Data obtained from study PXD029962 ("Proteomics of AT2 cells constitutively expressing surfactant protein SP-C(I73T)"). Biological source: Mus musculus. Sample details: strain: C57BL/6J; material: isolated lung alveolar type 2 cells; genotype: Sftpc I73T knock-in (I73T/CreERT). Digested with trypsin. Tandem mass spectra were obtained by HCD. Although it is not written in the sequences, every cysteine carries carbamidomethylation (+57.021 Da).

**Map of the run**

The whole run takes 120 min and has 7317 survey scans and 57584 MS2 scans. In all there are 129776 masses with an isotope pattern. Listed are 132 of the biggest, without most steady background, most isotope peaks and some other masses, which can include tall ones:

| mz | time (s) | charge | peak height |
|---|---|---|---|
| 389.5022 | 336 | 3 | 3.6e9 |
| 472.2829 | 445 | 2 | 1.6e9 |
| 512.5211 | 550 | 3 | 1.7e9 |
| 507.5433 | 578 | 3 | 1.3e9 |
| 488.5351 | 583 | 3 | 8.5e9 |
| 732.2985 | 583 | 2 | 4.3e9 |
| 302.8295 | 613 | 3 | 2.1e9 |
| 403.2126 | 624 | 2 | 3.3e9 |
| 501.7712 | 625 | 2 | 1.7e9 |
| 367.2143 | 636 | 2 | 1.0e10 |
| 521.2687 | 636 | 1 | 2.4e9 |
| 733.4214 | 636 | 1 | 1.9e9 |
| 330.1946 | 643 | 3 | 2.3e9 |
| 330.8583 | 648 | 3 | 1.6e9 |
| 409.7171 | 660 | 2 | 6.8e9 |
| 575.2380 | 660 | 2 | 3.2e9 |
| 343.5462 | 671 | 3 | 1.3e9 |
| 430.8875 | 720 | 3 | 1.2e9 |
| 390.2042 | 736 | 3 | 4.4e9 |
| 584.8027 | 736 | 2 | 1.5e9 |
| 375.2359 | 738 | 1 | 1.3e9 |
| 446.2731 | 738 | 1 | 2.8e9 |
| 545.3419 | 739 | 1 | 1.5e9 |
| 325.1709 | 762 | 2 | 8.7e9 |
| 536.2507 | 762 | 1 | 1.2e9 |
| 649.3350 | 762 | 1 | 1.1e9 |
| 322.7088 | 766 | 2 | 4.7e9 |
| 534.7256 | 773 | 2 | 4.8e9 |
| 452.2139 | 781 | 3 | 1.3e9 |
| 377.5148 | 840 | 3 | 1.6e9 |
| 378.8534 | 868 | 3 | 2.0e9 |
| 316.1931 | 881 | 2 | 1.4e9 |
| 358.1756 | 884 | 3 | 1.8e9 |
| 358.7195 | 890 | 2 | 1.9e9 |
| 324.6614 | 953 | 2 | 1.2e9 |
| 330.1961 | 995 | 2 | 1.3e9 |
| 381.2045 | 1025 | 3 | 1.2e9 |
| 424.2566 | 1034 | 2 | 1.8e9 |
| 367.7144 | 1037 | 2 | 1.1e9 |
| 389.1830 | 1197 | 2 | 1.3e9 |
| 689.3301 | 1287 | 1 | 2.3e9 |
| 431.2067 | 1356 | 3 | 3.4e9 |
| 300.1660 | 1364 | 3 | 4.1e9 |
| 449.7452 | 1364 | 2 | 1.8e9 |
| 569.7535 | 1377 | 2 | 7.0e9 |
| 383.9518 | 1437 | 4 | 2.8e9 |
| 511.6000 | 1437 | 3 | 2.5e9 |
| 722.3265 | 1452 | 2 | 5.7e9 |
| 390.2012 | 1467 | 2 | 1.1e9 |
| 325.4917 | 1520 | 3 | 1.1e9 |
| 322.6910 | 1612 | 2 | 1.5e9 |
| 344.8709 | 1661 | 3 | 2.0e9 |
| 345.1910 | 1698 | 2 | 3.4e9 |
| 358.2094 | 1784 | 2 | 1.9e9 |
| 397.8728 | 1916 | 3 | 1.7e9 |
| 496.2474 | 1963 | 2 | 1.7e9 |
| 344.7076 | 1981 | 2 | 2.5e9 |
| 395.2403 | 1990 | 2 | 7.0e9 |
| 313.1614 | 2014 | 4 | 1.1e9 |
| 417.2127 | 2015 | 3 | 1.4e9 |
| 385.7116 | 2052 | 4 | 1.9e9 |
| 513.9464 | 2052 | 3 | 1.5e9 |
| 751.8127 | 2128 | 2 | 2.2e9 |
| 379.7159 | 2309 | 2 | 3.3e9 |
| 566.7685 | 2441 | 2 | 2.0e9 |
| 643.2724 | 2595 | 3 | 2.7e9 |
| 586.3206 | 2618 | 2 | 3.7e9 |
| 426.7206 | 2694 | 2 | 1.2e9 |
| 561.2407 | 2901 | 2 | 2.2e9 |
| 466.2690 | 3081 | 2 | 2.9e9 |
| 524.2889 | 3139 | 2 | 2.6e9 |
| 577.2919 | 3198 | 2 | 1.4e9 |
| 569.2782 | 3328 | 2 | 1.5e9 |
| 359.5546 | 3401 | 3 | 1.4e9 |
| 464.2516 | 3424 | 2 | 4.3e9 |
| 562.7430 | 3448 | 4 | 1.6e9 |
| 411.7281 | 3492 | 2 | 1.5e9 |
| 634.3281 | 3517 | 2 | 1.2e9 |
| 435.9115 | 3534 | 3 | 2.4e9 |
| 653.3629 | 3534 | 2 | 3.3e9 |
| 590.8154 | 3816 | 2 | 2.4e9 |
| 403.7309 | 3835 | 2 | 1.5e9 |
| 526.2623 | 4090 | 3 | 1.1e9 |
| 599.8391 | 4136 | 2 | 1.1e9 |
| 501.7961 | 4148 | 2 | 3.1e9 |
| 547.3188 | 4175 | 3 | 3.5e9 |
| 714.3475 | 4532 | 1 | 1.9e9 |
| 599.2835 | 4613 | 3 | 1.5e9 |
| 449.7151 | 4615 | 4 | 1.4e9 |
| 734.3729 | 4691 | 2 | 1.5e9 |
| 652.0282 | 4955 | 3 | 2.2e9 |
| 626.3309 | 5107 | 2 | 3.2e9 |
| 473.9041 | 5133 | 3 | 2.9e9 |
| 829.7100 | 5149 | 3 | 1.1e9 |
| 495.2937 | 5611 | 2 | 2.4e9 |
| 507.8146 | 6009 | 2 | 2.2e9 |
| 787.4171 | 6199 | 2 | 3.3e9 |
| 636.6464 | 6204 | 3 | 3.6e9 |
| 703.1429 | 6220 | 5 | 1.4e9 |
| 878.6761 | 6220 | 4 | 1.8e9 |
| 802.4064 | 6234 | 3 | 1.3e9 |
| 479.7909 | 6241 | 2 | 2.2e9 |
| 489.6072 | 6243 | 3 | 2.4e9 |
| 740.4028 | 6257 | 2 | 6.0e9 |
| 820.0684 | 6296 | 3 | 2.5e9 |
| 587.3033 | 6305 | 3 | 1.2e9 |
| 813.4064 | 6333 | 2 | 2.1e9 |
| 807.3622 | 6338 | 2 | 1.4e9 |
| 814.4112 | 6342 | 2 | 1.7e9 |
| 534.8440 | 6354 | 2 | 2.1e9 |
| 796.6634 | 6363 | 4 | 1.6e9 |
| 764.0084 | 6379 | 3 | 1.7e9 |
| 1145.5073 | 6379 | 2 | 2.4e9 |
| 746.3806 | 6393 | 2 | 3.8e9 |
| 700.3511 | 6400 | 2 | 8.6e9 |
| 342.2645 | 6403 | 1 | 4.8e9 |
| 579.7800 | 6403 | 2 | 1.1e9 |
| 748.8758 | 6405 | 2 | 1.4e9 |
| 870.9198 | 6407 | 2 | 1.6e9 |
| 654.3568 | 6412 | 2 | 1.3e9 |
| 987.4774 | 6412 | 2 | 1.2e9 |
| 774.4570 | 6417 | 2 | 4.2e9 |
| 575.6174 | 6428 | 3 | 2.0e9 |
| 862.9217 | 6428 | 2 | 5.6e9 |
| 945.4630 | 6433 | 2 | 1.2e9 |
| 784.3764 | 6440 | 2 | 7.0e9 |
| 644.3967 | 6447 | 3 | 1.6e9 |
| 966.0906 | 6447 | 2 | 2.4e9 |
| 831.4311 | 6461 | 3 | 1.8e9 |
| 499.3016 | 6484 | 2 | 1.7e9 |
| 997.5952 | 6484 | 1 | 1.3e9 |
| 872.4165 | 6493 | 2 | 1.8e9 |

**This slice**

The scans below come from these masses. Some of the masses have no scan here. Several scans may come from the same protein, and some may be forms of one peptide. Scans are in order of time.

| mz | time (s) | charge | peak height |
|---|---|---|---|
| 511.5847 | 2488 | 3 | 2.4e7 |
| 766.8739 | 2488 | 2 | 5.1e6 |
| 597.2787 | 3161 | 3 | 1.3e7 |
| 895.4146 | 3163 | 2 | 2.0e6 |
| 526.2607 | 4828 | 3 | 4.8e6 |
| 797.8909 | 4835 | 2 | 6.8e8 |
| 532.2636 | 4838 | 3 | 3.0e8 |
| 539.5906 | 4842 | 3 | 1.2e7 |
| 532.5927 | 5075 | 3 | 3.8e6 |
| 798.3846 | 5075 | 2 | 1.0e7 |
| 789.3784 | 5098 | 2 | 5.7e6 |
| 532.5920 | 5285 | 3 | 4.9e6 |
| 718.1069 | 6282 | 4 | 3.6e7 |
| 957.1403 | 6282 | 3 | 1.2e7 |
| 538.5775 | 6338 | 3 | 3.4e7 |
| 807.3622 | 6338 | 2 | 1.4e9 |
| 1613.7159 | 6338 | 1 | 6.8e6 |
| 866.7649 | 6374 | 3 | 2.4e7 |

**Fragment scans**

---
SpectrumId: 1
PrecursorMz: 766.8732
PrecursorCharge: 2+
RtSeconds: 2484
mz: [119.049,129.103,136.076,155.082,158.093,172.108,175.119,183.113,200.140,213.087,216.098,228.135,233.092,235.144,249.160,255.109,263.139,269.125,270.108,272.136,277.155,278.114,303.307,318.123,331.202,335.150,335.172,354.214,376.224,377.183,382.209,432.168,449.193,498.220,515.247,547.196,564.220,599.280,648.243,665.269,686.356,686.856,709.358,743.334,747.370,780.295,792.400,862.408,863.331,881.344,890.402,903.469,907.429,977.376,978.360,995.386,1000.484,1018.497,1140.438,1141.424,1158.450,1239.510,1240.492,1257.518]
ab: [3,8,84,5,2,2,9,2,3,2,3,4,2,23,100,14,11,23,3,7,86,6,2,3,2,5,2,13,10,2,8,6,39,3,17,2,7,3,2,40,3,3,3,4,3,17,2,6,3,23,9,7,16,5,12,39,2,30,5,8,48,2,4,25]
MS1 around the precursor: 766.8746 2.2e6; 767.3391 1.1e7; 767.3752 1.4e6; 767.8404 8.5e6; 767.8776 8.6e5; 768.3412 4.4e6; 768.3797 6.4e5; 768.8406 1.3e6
Fragment ions: 515.247 [y5], 709.358 [y13^2+], 272.136 [b2], 599.280 [b5], 743.334 [b7], 890.402 [b8], 1018.497 [b9], 498.220 [y5-NH3], 255.109 [b2-NH3], 1000.484 [b9-H2O], 862.408 [a8]
Assignment: DRPTEGSFKPGNID
P(correct): 85%
Other contenders: none found
Source protein: Chitinase-like protein 4 (Chil4, Q91Z98)

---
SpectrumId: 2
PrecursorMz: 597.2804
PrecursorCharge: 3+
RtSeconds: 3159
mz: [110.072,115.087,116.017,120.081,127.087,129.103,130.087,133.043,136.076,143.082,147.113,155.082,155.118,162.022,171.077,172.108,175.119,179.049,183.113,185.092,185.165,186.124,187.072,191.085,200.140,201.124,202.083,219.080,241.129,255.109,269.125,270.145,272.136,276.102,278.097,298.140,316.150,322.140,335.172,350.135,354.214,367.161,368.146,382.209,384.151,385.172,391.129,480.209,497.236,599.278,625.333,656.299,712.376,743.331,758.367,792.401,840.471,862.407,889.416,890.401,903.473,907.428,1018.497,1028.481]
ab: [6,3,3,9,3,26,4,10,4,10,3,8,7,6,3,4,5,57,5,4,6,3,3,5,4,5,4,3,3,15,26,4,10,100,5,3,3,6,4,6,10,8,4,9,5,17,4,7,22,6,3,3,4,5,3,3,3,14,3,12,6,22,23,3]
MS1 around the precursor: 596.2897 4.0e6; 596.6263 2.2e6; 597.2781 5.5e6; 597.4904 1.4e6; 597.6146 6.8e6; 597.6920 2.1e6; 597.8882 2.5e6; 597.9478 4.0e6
Compared with scan 1, the neutral mass is about 257.09 Da heavier. The peaks in common include scan 1's b2, b5, b7, b8 and b9.
Fragment ions: 179.049 [y1], 276.102 [y2], 391.129 [y3], 272.136 [b2], 599.278 [b5], 656.299 [b6], 743.331 [b7], 890.401 [b8], 1018.497 [b9], 255.109 [b2-NH3], 862.407 [a8], 127.087 [PG-CO internal], 155.082 [PG internal], 187.072 [EG internal], 269.125 [PGN internal], 382.209 [PGNI internal], 385.172 [PTEG internal], 497.236 [PGNID internal], 120.081 [immonium F], 133.043 [immonium C(cam)]
Assignment: DRPTEGSFKPGNIDPC
P(correct): 99%
Other contenders: none found
Source protein: Chitinase-like protein 4 (Chil4, Q91Z98)

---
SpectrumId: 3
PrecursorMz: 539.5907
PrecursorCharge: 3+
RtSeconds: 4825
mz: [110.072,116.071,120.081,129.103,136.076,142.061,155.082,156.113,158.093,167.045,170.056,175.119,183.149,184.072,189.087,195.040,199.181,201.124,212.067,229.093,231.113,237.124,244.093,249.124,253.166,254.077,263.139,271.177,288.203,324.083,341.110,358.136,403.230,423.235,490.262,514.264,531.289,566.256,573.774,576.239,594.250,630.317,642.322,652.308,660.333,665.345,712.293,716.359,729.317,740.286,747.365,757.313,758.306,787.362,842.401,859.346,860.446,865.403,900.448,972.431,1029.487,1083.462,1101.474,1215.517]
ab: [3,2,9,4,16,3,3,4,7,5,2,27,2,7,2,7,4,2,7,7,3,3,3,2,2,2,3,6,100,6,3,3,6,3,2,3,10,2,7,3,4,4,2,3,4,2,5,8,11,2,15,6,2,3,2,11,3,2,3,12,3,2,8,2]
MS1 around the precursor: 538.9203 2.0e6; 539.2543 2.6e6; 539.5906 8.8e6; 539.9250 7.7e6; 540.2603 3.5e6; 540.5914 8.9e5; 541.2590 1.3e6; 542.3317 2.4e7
Fragment ions: nothing assigned
Assignment: unknown

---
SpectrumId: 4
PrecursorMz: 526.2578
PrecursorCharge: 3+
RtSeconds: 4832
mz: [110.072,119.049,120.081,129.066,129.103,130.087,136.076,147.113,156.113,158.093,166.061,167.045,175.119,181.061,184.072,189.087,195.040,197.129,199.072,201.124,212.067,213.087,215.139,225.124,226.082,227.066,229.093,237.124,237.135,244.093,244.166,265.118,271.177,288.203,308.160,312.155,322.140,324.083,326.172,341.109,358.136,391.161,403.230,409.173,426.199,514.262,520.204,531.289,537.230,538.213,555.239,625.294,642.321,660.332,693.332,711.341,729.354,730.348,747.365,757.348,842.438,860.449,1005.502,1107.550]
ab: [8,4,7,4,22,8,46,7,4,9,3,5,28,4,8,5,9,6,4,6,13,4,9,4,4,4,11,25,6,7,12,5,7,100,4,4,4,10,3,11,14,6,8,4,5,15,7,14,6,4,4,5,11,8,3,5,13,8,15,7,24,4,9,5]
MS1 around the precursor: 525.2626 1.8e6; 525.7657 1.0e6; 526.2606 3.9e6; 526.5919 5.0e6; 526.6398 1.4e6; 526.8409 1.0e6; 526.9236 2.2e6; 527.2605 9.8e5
Fragment ions: nothing assigned
Assignment: no peptide assigned

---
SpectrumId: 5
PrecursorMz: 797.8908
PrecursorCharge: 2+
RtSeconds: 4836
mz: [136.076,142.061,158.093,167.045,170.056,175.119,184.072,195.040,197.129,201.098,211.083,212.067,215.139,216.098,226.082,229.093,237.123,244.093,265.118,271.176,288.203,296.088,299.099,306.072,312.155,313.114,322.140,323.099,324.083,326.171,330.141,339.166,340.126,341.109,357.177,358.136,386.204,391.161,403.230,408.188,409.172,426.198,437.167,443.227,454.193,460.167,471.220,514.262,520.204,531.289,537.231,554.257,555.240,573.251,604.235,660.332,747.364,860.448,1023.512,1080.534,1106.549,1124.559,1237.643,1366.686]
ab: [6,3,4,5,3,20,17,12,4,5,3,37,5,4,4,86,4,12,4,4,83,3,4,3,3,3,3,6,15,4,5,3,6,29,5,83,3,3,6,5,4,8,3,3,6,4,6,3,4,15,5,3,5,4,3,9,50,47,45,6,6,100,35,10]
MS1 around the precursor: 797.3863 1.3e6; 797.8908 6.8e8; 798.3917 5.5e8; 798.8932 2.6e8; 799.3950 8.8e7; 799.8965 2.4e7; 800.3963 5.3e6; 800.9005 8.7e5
Fragment ions: 175.119 [y1], 288.203 [y2], 403.230 [y3], 531.289 [y4], 660.332 [y5], 747.364 [y6], 860.448 [y7], 1023.512 [y8], 1124.559 [y9], 1237.643 [y10], 1366.686 [y11], 229.093 [b2], 358.136 [b3], 471.220 [b4], 158.093 [y1-NH3], 271.176 [y2-NH3], 386.204 [y3-NH3], 514.262 [y4-NH3], 1106.549 [y9-H2O], 211.083 [b2-H2O], 212.067 [b2-NH3], 340.126 [b3-H2O], 341.109 [b3-NH3], 454.193 [b4-NH3], 554.257 [b5-H2O], 555.240 [b5-NH3], 201.098 [a2], 330.141 [a3], 443.227 [a4], 197.129 [IT-H2O internal], 215.139 [IT internal], 216.098 [NE-CO internal], 226.082 [NE-H2O internal], 237.123 [TY-CO internal], 244.093 [NE internal], 265.118 [TY internal], 339.166 [NEI-H2O internal], 357.177 [NEI internal], 460.167 [SEQD internal], 136.076 [immonium Y]
Assignment: NNEITYLSEQDLR
P(correct): 99%
Other contenders: none found
Source protein: Chitinase-like protein 4 (Chil4, Q91Z98)

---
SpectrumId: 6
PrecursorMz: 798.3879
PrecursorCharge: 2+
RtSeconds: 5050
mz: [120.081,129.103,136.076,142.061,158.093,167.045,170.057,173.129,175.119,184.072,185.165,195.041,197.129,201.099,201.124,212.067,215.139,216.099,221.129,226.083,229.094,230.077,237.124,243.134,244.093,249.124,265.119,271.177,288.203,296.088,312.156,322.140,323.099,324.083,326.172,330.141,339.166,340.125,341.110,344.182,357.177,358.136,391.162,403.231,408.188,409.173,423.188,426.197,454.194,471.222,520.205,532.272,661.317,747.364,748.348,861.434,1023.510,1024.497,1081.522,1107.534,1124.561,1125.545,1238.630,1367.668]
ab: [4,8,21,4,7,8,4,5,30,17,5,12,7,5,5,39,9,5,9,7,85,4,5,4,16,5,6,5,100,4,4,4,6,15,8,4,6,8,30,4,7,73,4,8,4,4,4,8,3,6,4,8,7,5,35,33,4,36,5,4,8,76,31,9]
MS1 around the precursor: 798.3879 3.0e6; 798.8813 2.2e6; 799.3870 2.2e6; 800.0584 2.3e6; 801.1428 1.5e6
Relative to scan 5, the neutral mass is about 0.99 Da heavier. The peaks in common include that scan's b2, b3, b4, y1, y2 and y3. Moved by the same mass: that scan's y4 to 532.272, y5 to 661.317, y6 to 748.348, y7 to 861.434, y8 to 1024.497.
Fragment ions: 175.119 [y1], 288.203 [y2], 403.231 [y3], 532.272 [y4], 661.317 [y5], 748.348 [y6], 861.434 [y7], 1024.497 [y8], 1125.545 [y9], 1238.630 [y10], 1367.668 [y11], 229.094 [b2], 358.136 [b3], 471.222 [b4], 158.093 [y1-NH3], 271.177 [y2-NH3], 1107.534 [y9-H2O], 212.067 [b2-NH3], 340.125 [b3-H2O], 341.110 [b3-NH3], 454.194 [b4-NH3], 201.099 [a2], 330.141 [a3], 173.129 [LS-CO internal], 197.129 [IT-H2O internal], 201.124 [LS internal], 215.139 [IT internal], 216.099 [NE-CO internal], 226.083 [NE-H2O internal], 237.124 [TY-CO internal], 243.134 [EI internal], 244.093 [NE internal], 265.119 [TY internal], 326.172 [EIT-H2O internal], 339.166 [NEI-H2O internal], 344.182 [EIT internal], 357.177 [NEI internal], 136.076 [immonium Y]
Assignment: NNEITYLSEQ[+0.9840]DLR
P(correct): 99%
Other contenders: none found
Source protein: Chitinase-like protein 4 (Chil4, Q91Z98)

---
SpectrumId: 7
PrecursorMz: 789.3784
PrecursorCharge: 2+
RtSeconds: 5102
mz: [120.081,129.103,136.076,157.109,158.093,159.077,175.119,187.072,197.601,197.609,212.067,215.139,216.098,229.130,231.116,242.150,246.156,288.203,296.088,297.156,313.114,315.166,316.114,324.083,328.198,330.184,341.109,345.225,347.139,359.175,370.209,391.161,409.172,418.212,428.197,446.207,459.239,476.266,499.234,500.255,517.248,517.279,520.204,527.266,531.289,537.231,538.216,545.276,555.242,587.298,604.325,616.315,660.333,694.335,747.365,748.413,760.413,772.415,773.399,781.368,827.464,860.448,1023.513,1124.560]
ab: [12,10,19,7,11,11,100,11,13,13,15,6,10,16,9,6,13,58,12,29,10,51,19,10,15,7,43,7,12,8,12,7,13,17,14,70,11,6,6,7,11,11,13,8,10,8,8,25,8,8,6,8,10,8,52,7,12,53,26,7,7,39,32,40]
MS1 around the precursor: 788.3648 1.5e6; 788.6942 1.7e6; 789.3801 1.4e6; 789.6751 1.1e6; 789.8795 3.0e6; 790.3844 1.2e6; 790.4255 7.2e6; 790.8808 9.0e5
Fragment ions: 175.119 [y1], 288.203 [y2], 531.289 [y4], 660.333 [y5], 747.365 [y6], 860.448 [y7], 1023.513 [y8], 1124.560 [y9], 212.067 [b2], 341.109 [b3], 555.242 [b5], 157.109 [y1-H2O], 158.093 [y1-NH3], 324.083 [b3-NH3], 537.231 [b5-H2O], 538.216 [b5-NH3], 313.114 [a3], 215.139 [IT internal], 136.076 [immonium Y]
Assignment: N[-17.0265]NEITYLSEQDLR
P(correct): 35%
Other contenders: NN[-17.0265]EITYLSEQDLR, 35%
The doubt is over which residue is modified.
Source protein: Chitinase-like protein 4 (Chil4, Q91Z98), if the peptide is right

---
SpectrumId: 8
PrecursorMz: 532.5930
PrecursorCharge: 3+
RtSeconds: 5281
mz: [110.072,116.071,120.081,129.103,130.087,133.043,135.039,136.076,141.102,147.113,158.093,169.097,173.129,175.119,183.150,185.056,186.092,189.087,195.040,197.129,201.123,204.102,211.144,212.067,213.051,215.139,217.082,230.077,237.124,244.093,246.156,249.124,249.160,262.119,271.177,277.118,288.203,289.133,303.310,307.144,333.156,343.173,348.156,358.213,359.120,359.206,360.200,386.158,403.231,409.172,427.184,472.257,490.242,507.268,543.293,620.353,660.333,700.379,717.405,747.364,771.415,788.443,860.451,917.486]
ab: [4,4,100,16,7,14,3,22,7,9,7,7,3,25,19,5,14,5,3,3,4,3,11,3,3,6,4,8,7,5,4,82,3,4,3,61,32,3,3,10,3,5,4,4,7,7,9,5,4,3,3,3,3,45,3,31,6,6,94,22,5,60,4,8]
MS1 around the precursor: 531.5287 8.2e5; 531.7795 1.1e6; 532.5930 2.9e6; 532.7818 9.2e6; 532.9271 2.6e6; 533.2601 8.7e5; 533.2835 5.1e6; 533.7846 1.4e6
The same neutral mass as scan 6, in a different charge state, but 4 min later. A modification may sit on another residue here, which would move the fragments between the two sites. Shared peaks include that scan's y1, y2 and y3.
Fragment ions: 175.119 [y1], 288.203 [y2], 403.231 [y3], 660.333 [y5], 747.364 [y6], 860.451 [y7], 230.077 [b2], 359.120 [b3], 158.093 [y1-NH3], 271.177 [y2-NH3], 212.067 [b2-H2O], 213.051 [b2-NH3], 136.076 [immonium Y]
Assignment: NN[+0.9840]EITYLSEQDLR
P(correct): 65%
Other contenders: N[+0.9840]NEITYLSEQDLR, 30%
The doubt is over which residue is modified.
Source protein: Chitinase-like protein 4 (Chil4, Q91Z98)

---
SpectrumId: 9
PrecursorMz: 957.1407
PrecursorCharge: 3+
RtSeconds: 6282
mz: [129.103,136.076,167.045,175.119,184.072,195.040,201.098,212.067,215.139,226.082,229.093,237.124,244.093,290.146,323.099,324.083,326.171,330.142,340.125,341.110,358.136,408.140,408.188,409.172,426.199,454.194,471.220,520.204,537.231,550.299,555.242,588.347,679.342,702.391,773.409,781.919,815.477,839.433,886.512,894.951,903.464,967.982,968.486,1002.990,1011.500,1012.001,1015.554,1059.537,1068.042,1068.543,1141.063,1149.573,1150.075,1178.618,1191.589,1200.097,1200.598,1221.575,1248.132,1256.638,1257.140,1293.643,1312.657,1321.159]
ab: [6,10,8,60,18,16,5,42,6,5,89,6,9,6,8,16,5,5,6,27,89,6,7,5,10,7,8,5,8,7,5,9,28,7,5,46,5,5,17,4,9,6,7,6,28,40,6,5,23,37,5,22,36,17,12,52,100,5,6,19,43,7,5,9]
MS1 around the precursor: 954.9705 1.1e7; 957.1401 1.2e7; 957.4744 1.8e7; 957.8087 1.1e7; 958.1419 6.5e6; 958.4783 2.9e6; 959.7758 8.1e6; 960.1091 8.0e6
Against scan 5, the neutral mass is about 1274.63 Da heavier. Recurring here: scan 5's b2, b3, b4 and y1.
Fragment ions: 175.119 [y1], 290.146 [y2], 588.347 [y5], 702.391 [y6], 815.477 [y7], 886.512 [y8], 1015.554 [y9], 1178.618 [y10], 1293.643 [y11], 781.919 [y13^2+], 839.433 [y14^2+], 903.464 [y15^2+], 967.982 [y16^2+], 1011.500 [y17^2+], 1068.042 [y18^2+], 1149.573 [y19^2+], 1200.097 [y20^2+], 1256.638 [y21^2+], 1321.159 [y22^2+], 229.093 [b2], 358.136 [b3], 471.220 [b4], 773.409 [y13-NH3^2+], 894.951 [y15-NH3^2+], 1002.990 [y17-NH3^2+], 1059.537 [y18-NH3^2+], 1141.063 [y19-NH3^2+], 1191.589 [y20-NH3^2+], 1248.132 [y21-NH3^2+], 1312.657 [y22-NH3^2+], 212.067 [b2-NH3], 340.125 [b3-H2O], 341.110 [b3-NH3], 454.194 [b4-NH3], 555.242 [b5-NH3], 201.098 [a2], 330.142 [a3], 215.139 [IT internal], 226.082 [NE-H2O internal], 244.093 [NE internal], 408.140 [DYE internal], 136.076 [immonium Y], 968.486 [y16^2+ M+1], 1012.001 [y17^2+ M+1], 1068.543 [y18^2+ M+1], 1150.075 [y19^2+ M+1], 1200.598 [y20^2+ M+1], 1257.140 [y21^2+ M+1]
Assignment: NNEITYLSEQDLRDYEALNGLKDR
P(correct): 99%
Other contenders: none found
Source protein: Chitinase-like protein 4 (Chil4, Q91Z98)

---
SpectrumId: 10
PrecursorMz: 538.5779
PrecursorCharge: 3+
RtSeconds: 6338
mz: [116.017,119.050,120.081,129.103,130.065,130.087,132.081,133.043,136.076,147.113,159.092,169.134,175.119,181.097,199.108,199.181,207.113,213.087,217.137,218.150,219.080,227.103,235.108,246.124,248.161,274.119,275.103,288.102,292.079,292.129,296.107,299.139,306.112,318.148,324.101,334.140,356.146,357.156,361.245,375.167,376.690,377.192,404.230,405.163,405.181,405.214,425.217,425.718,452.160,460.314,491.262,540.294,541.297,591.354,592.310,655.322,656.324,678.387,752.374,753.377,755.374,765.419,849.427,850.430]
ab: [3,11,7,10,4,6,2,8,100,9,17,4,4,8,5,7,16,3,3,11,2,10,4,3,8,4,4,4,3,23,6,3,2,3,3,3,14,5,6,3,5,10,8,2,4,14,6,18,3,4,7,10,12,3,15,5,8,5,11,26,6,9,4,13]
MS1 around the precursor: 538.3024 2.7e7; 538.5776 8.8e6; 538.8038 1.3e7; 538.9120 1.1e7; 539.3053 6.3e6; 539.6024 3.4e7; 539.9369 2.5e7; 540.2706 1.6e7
Fragment ions: 147.113 [y1], 218.150 [y2], 404.230 [y3], 491.262 [y4], 592.310 [y5], 755.374 [y6], 292.129 [b2], 405.214 [b3], 129.103 [y1-H2O], 130.087 [y1-NH3], 274.119 [b2-H2O], 275.103 [b2-NH3], 292.079 [MC internal], 296.107 [CY-CO internal], 324.101 [CY internal], 357.156 [TSW-H2O internal], 375.167 [TSW internal], 405.163 [LMC internal], 133.043 [immonium C(cam)], 136.076 [immonium Y], 159.092 [immonium W]
Assignment: YQLMCYYTSWAK
P(correct): 99%
Other contenders: none found
Source protein: Chitinase-like protein 4 (Chil4, Q91Z98) (or a close relative)

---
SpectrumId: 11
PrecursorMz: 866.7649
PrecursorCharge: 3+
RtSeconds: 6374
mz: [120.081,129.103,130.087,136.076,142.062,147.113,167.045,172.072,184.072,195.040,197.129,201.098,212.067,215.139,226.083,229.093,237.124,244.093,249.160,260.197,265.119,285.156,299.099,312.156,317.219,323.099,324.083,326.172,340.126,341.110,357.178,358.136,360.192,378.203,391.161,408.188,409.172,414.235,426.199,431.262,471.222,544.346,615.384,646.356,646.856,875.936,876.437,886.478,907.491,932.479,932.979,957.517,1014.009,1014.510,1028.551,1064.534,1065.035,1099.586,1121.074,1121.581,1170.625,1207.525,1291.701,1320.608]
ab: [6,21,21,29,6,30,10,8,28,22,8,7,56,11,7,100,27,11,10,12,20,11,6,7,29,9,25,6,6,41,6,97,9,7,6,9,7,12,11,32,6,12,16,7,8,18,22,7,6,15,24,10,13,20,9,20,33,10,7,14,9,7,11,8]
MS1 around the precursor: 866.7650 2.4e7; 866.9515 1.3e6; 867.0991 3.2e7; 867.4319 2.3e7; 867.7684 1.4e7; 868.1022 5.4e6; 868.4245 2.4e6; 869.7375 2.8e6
Against scan 9, the neutral mass is about 271.13 Da lighter. Recurring here: that scan's b2, b3 and b4. Shifted by that mass: that scan's y5 to 317.219 (y3 here), y6 to 431.262 (y4 here), y7 to 544.346 (y5 here), y8 to 615.384 (y6 here), y10 to 907.491 (y8 here).
Fragment ions: 147.113 [y1], 260.197 [y2], 317.219 [y3], 431.262 [y4], 544.346 [y5], 615.384 [y6], 907.491 [y8], 1291.701 [y11], 646.356 [y11^2+], 875.936 [y15^2+], 932.479 [y16^2+], 1014.009 [y17^2+], 1064.534 [y18^2+], 1121.074 [y19^2+], 229.093 [b2], 358.136 [b3], 471.222 [b4], 129.103 [y1-H2O], 130.087 [y1-NH3], 414.235 [y4-NH3], 212.067 [b2-NH3], 340.126 [b3-H2O], 341.110 [b3-NH3], 201.098 [a2], 172.072 [NG internal], 197.129 [IT-H2O internal], 215.139 [IT internal], 226.083 [NE-H2O internal], 237.124 [TY-CO internal], 244.093 [NE internal], 265.119 [TY internal], 285.156 [LNG internal], 357.178 [NEI internal], 360.192 [ITY-H2O internal], 378.203 [ITY internal], 136.076 [immonium Y], 646.856 [y11^2+ M+1], 876.437 [y15^2+ M+1], 932.979 [y16^2+ M+1], 1014.510 [y17^2+ M+1], 1065.035 [y18^2+ M+1], 1121.581 [y19^2+ M+1]
Assignment: NNEITYLSEQDLRDYEALNGLK
P(correct): 99%
Other contenders: none found
Source protein: Chitinase-like protein 4 (Chil4, Q91Z98)

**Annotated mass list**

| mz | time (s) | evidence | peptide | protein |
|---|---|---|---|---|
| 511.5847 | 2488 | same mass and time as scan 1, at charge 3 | DRPTEGSFKPGNID | Chil4 |
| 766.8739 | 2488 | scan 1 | DRPTEGSFKPGNID | Chil4 |
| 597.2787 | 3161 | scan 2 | DRPTEGSFKPGNIDPC | Chil4 |
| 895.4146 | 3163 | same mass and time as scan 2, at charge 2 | DRPTEGSFKPGNIDPC | Chil4 |
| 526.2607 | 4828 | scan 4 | unassigned | - |
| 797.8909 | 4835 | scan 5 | NNEITYLSEQDLR | Chil4 |
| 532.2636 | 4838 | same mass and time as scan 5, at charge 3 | NNEITYLSEQDLR | Chil4 |
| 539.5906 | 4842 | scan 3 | unassigned | - |
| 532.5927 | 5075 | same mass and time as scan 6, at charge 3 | NNEITYLSEQ[+0.9840]DLR | Chil4 |
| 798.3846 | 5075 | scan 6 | NNEITYLSEQ[+0.9840]DLR | Chil4 |
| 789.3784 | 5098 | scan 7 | N[-17.0265]NEITYLSEQDLR (only a guess) | Chil4, if the peptide is right |
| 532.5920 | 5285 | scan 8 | NN[+0.9840]EITYLSEQDLR (site uncertain) | Chil4 |
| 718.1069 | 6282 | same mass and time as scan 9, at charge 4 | NNEITYLSEQDLRDYEALNGLKDR | Chil4 |
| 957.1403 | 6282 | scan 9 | NNEITYLSEQDLRDYEALNGLKDR | Chil4 |
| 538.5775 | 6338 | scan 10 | YQLMCYYTSWAK | Chil4 (or a close relative) |
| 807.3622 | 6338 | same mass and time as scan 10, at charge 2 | YQLMCYYTSWAK | Chil4 (or a close relative) |
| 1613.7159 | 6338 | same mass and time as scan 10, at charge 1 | YQLMCYYTSWAK | Chil4 (or a close relative) |
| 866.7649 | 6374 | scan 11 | NNEITYLSEQDLRDYEALNGLK | Chil4 |

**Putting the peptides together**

- Scans 1, 2, 5, 6, 8, 9, 10 and 11: 6 peptides of Chitinase-like protein 4 (Chil4, Q91Z98). These scans cover residues 22-49 and 63-86 of its 402 residues. 1 of the peptides could also come from a close relative. Scan 7 may belong here too.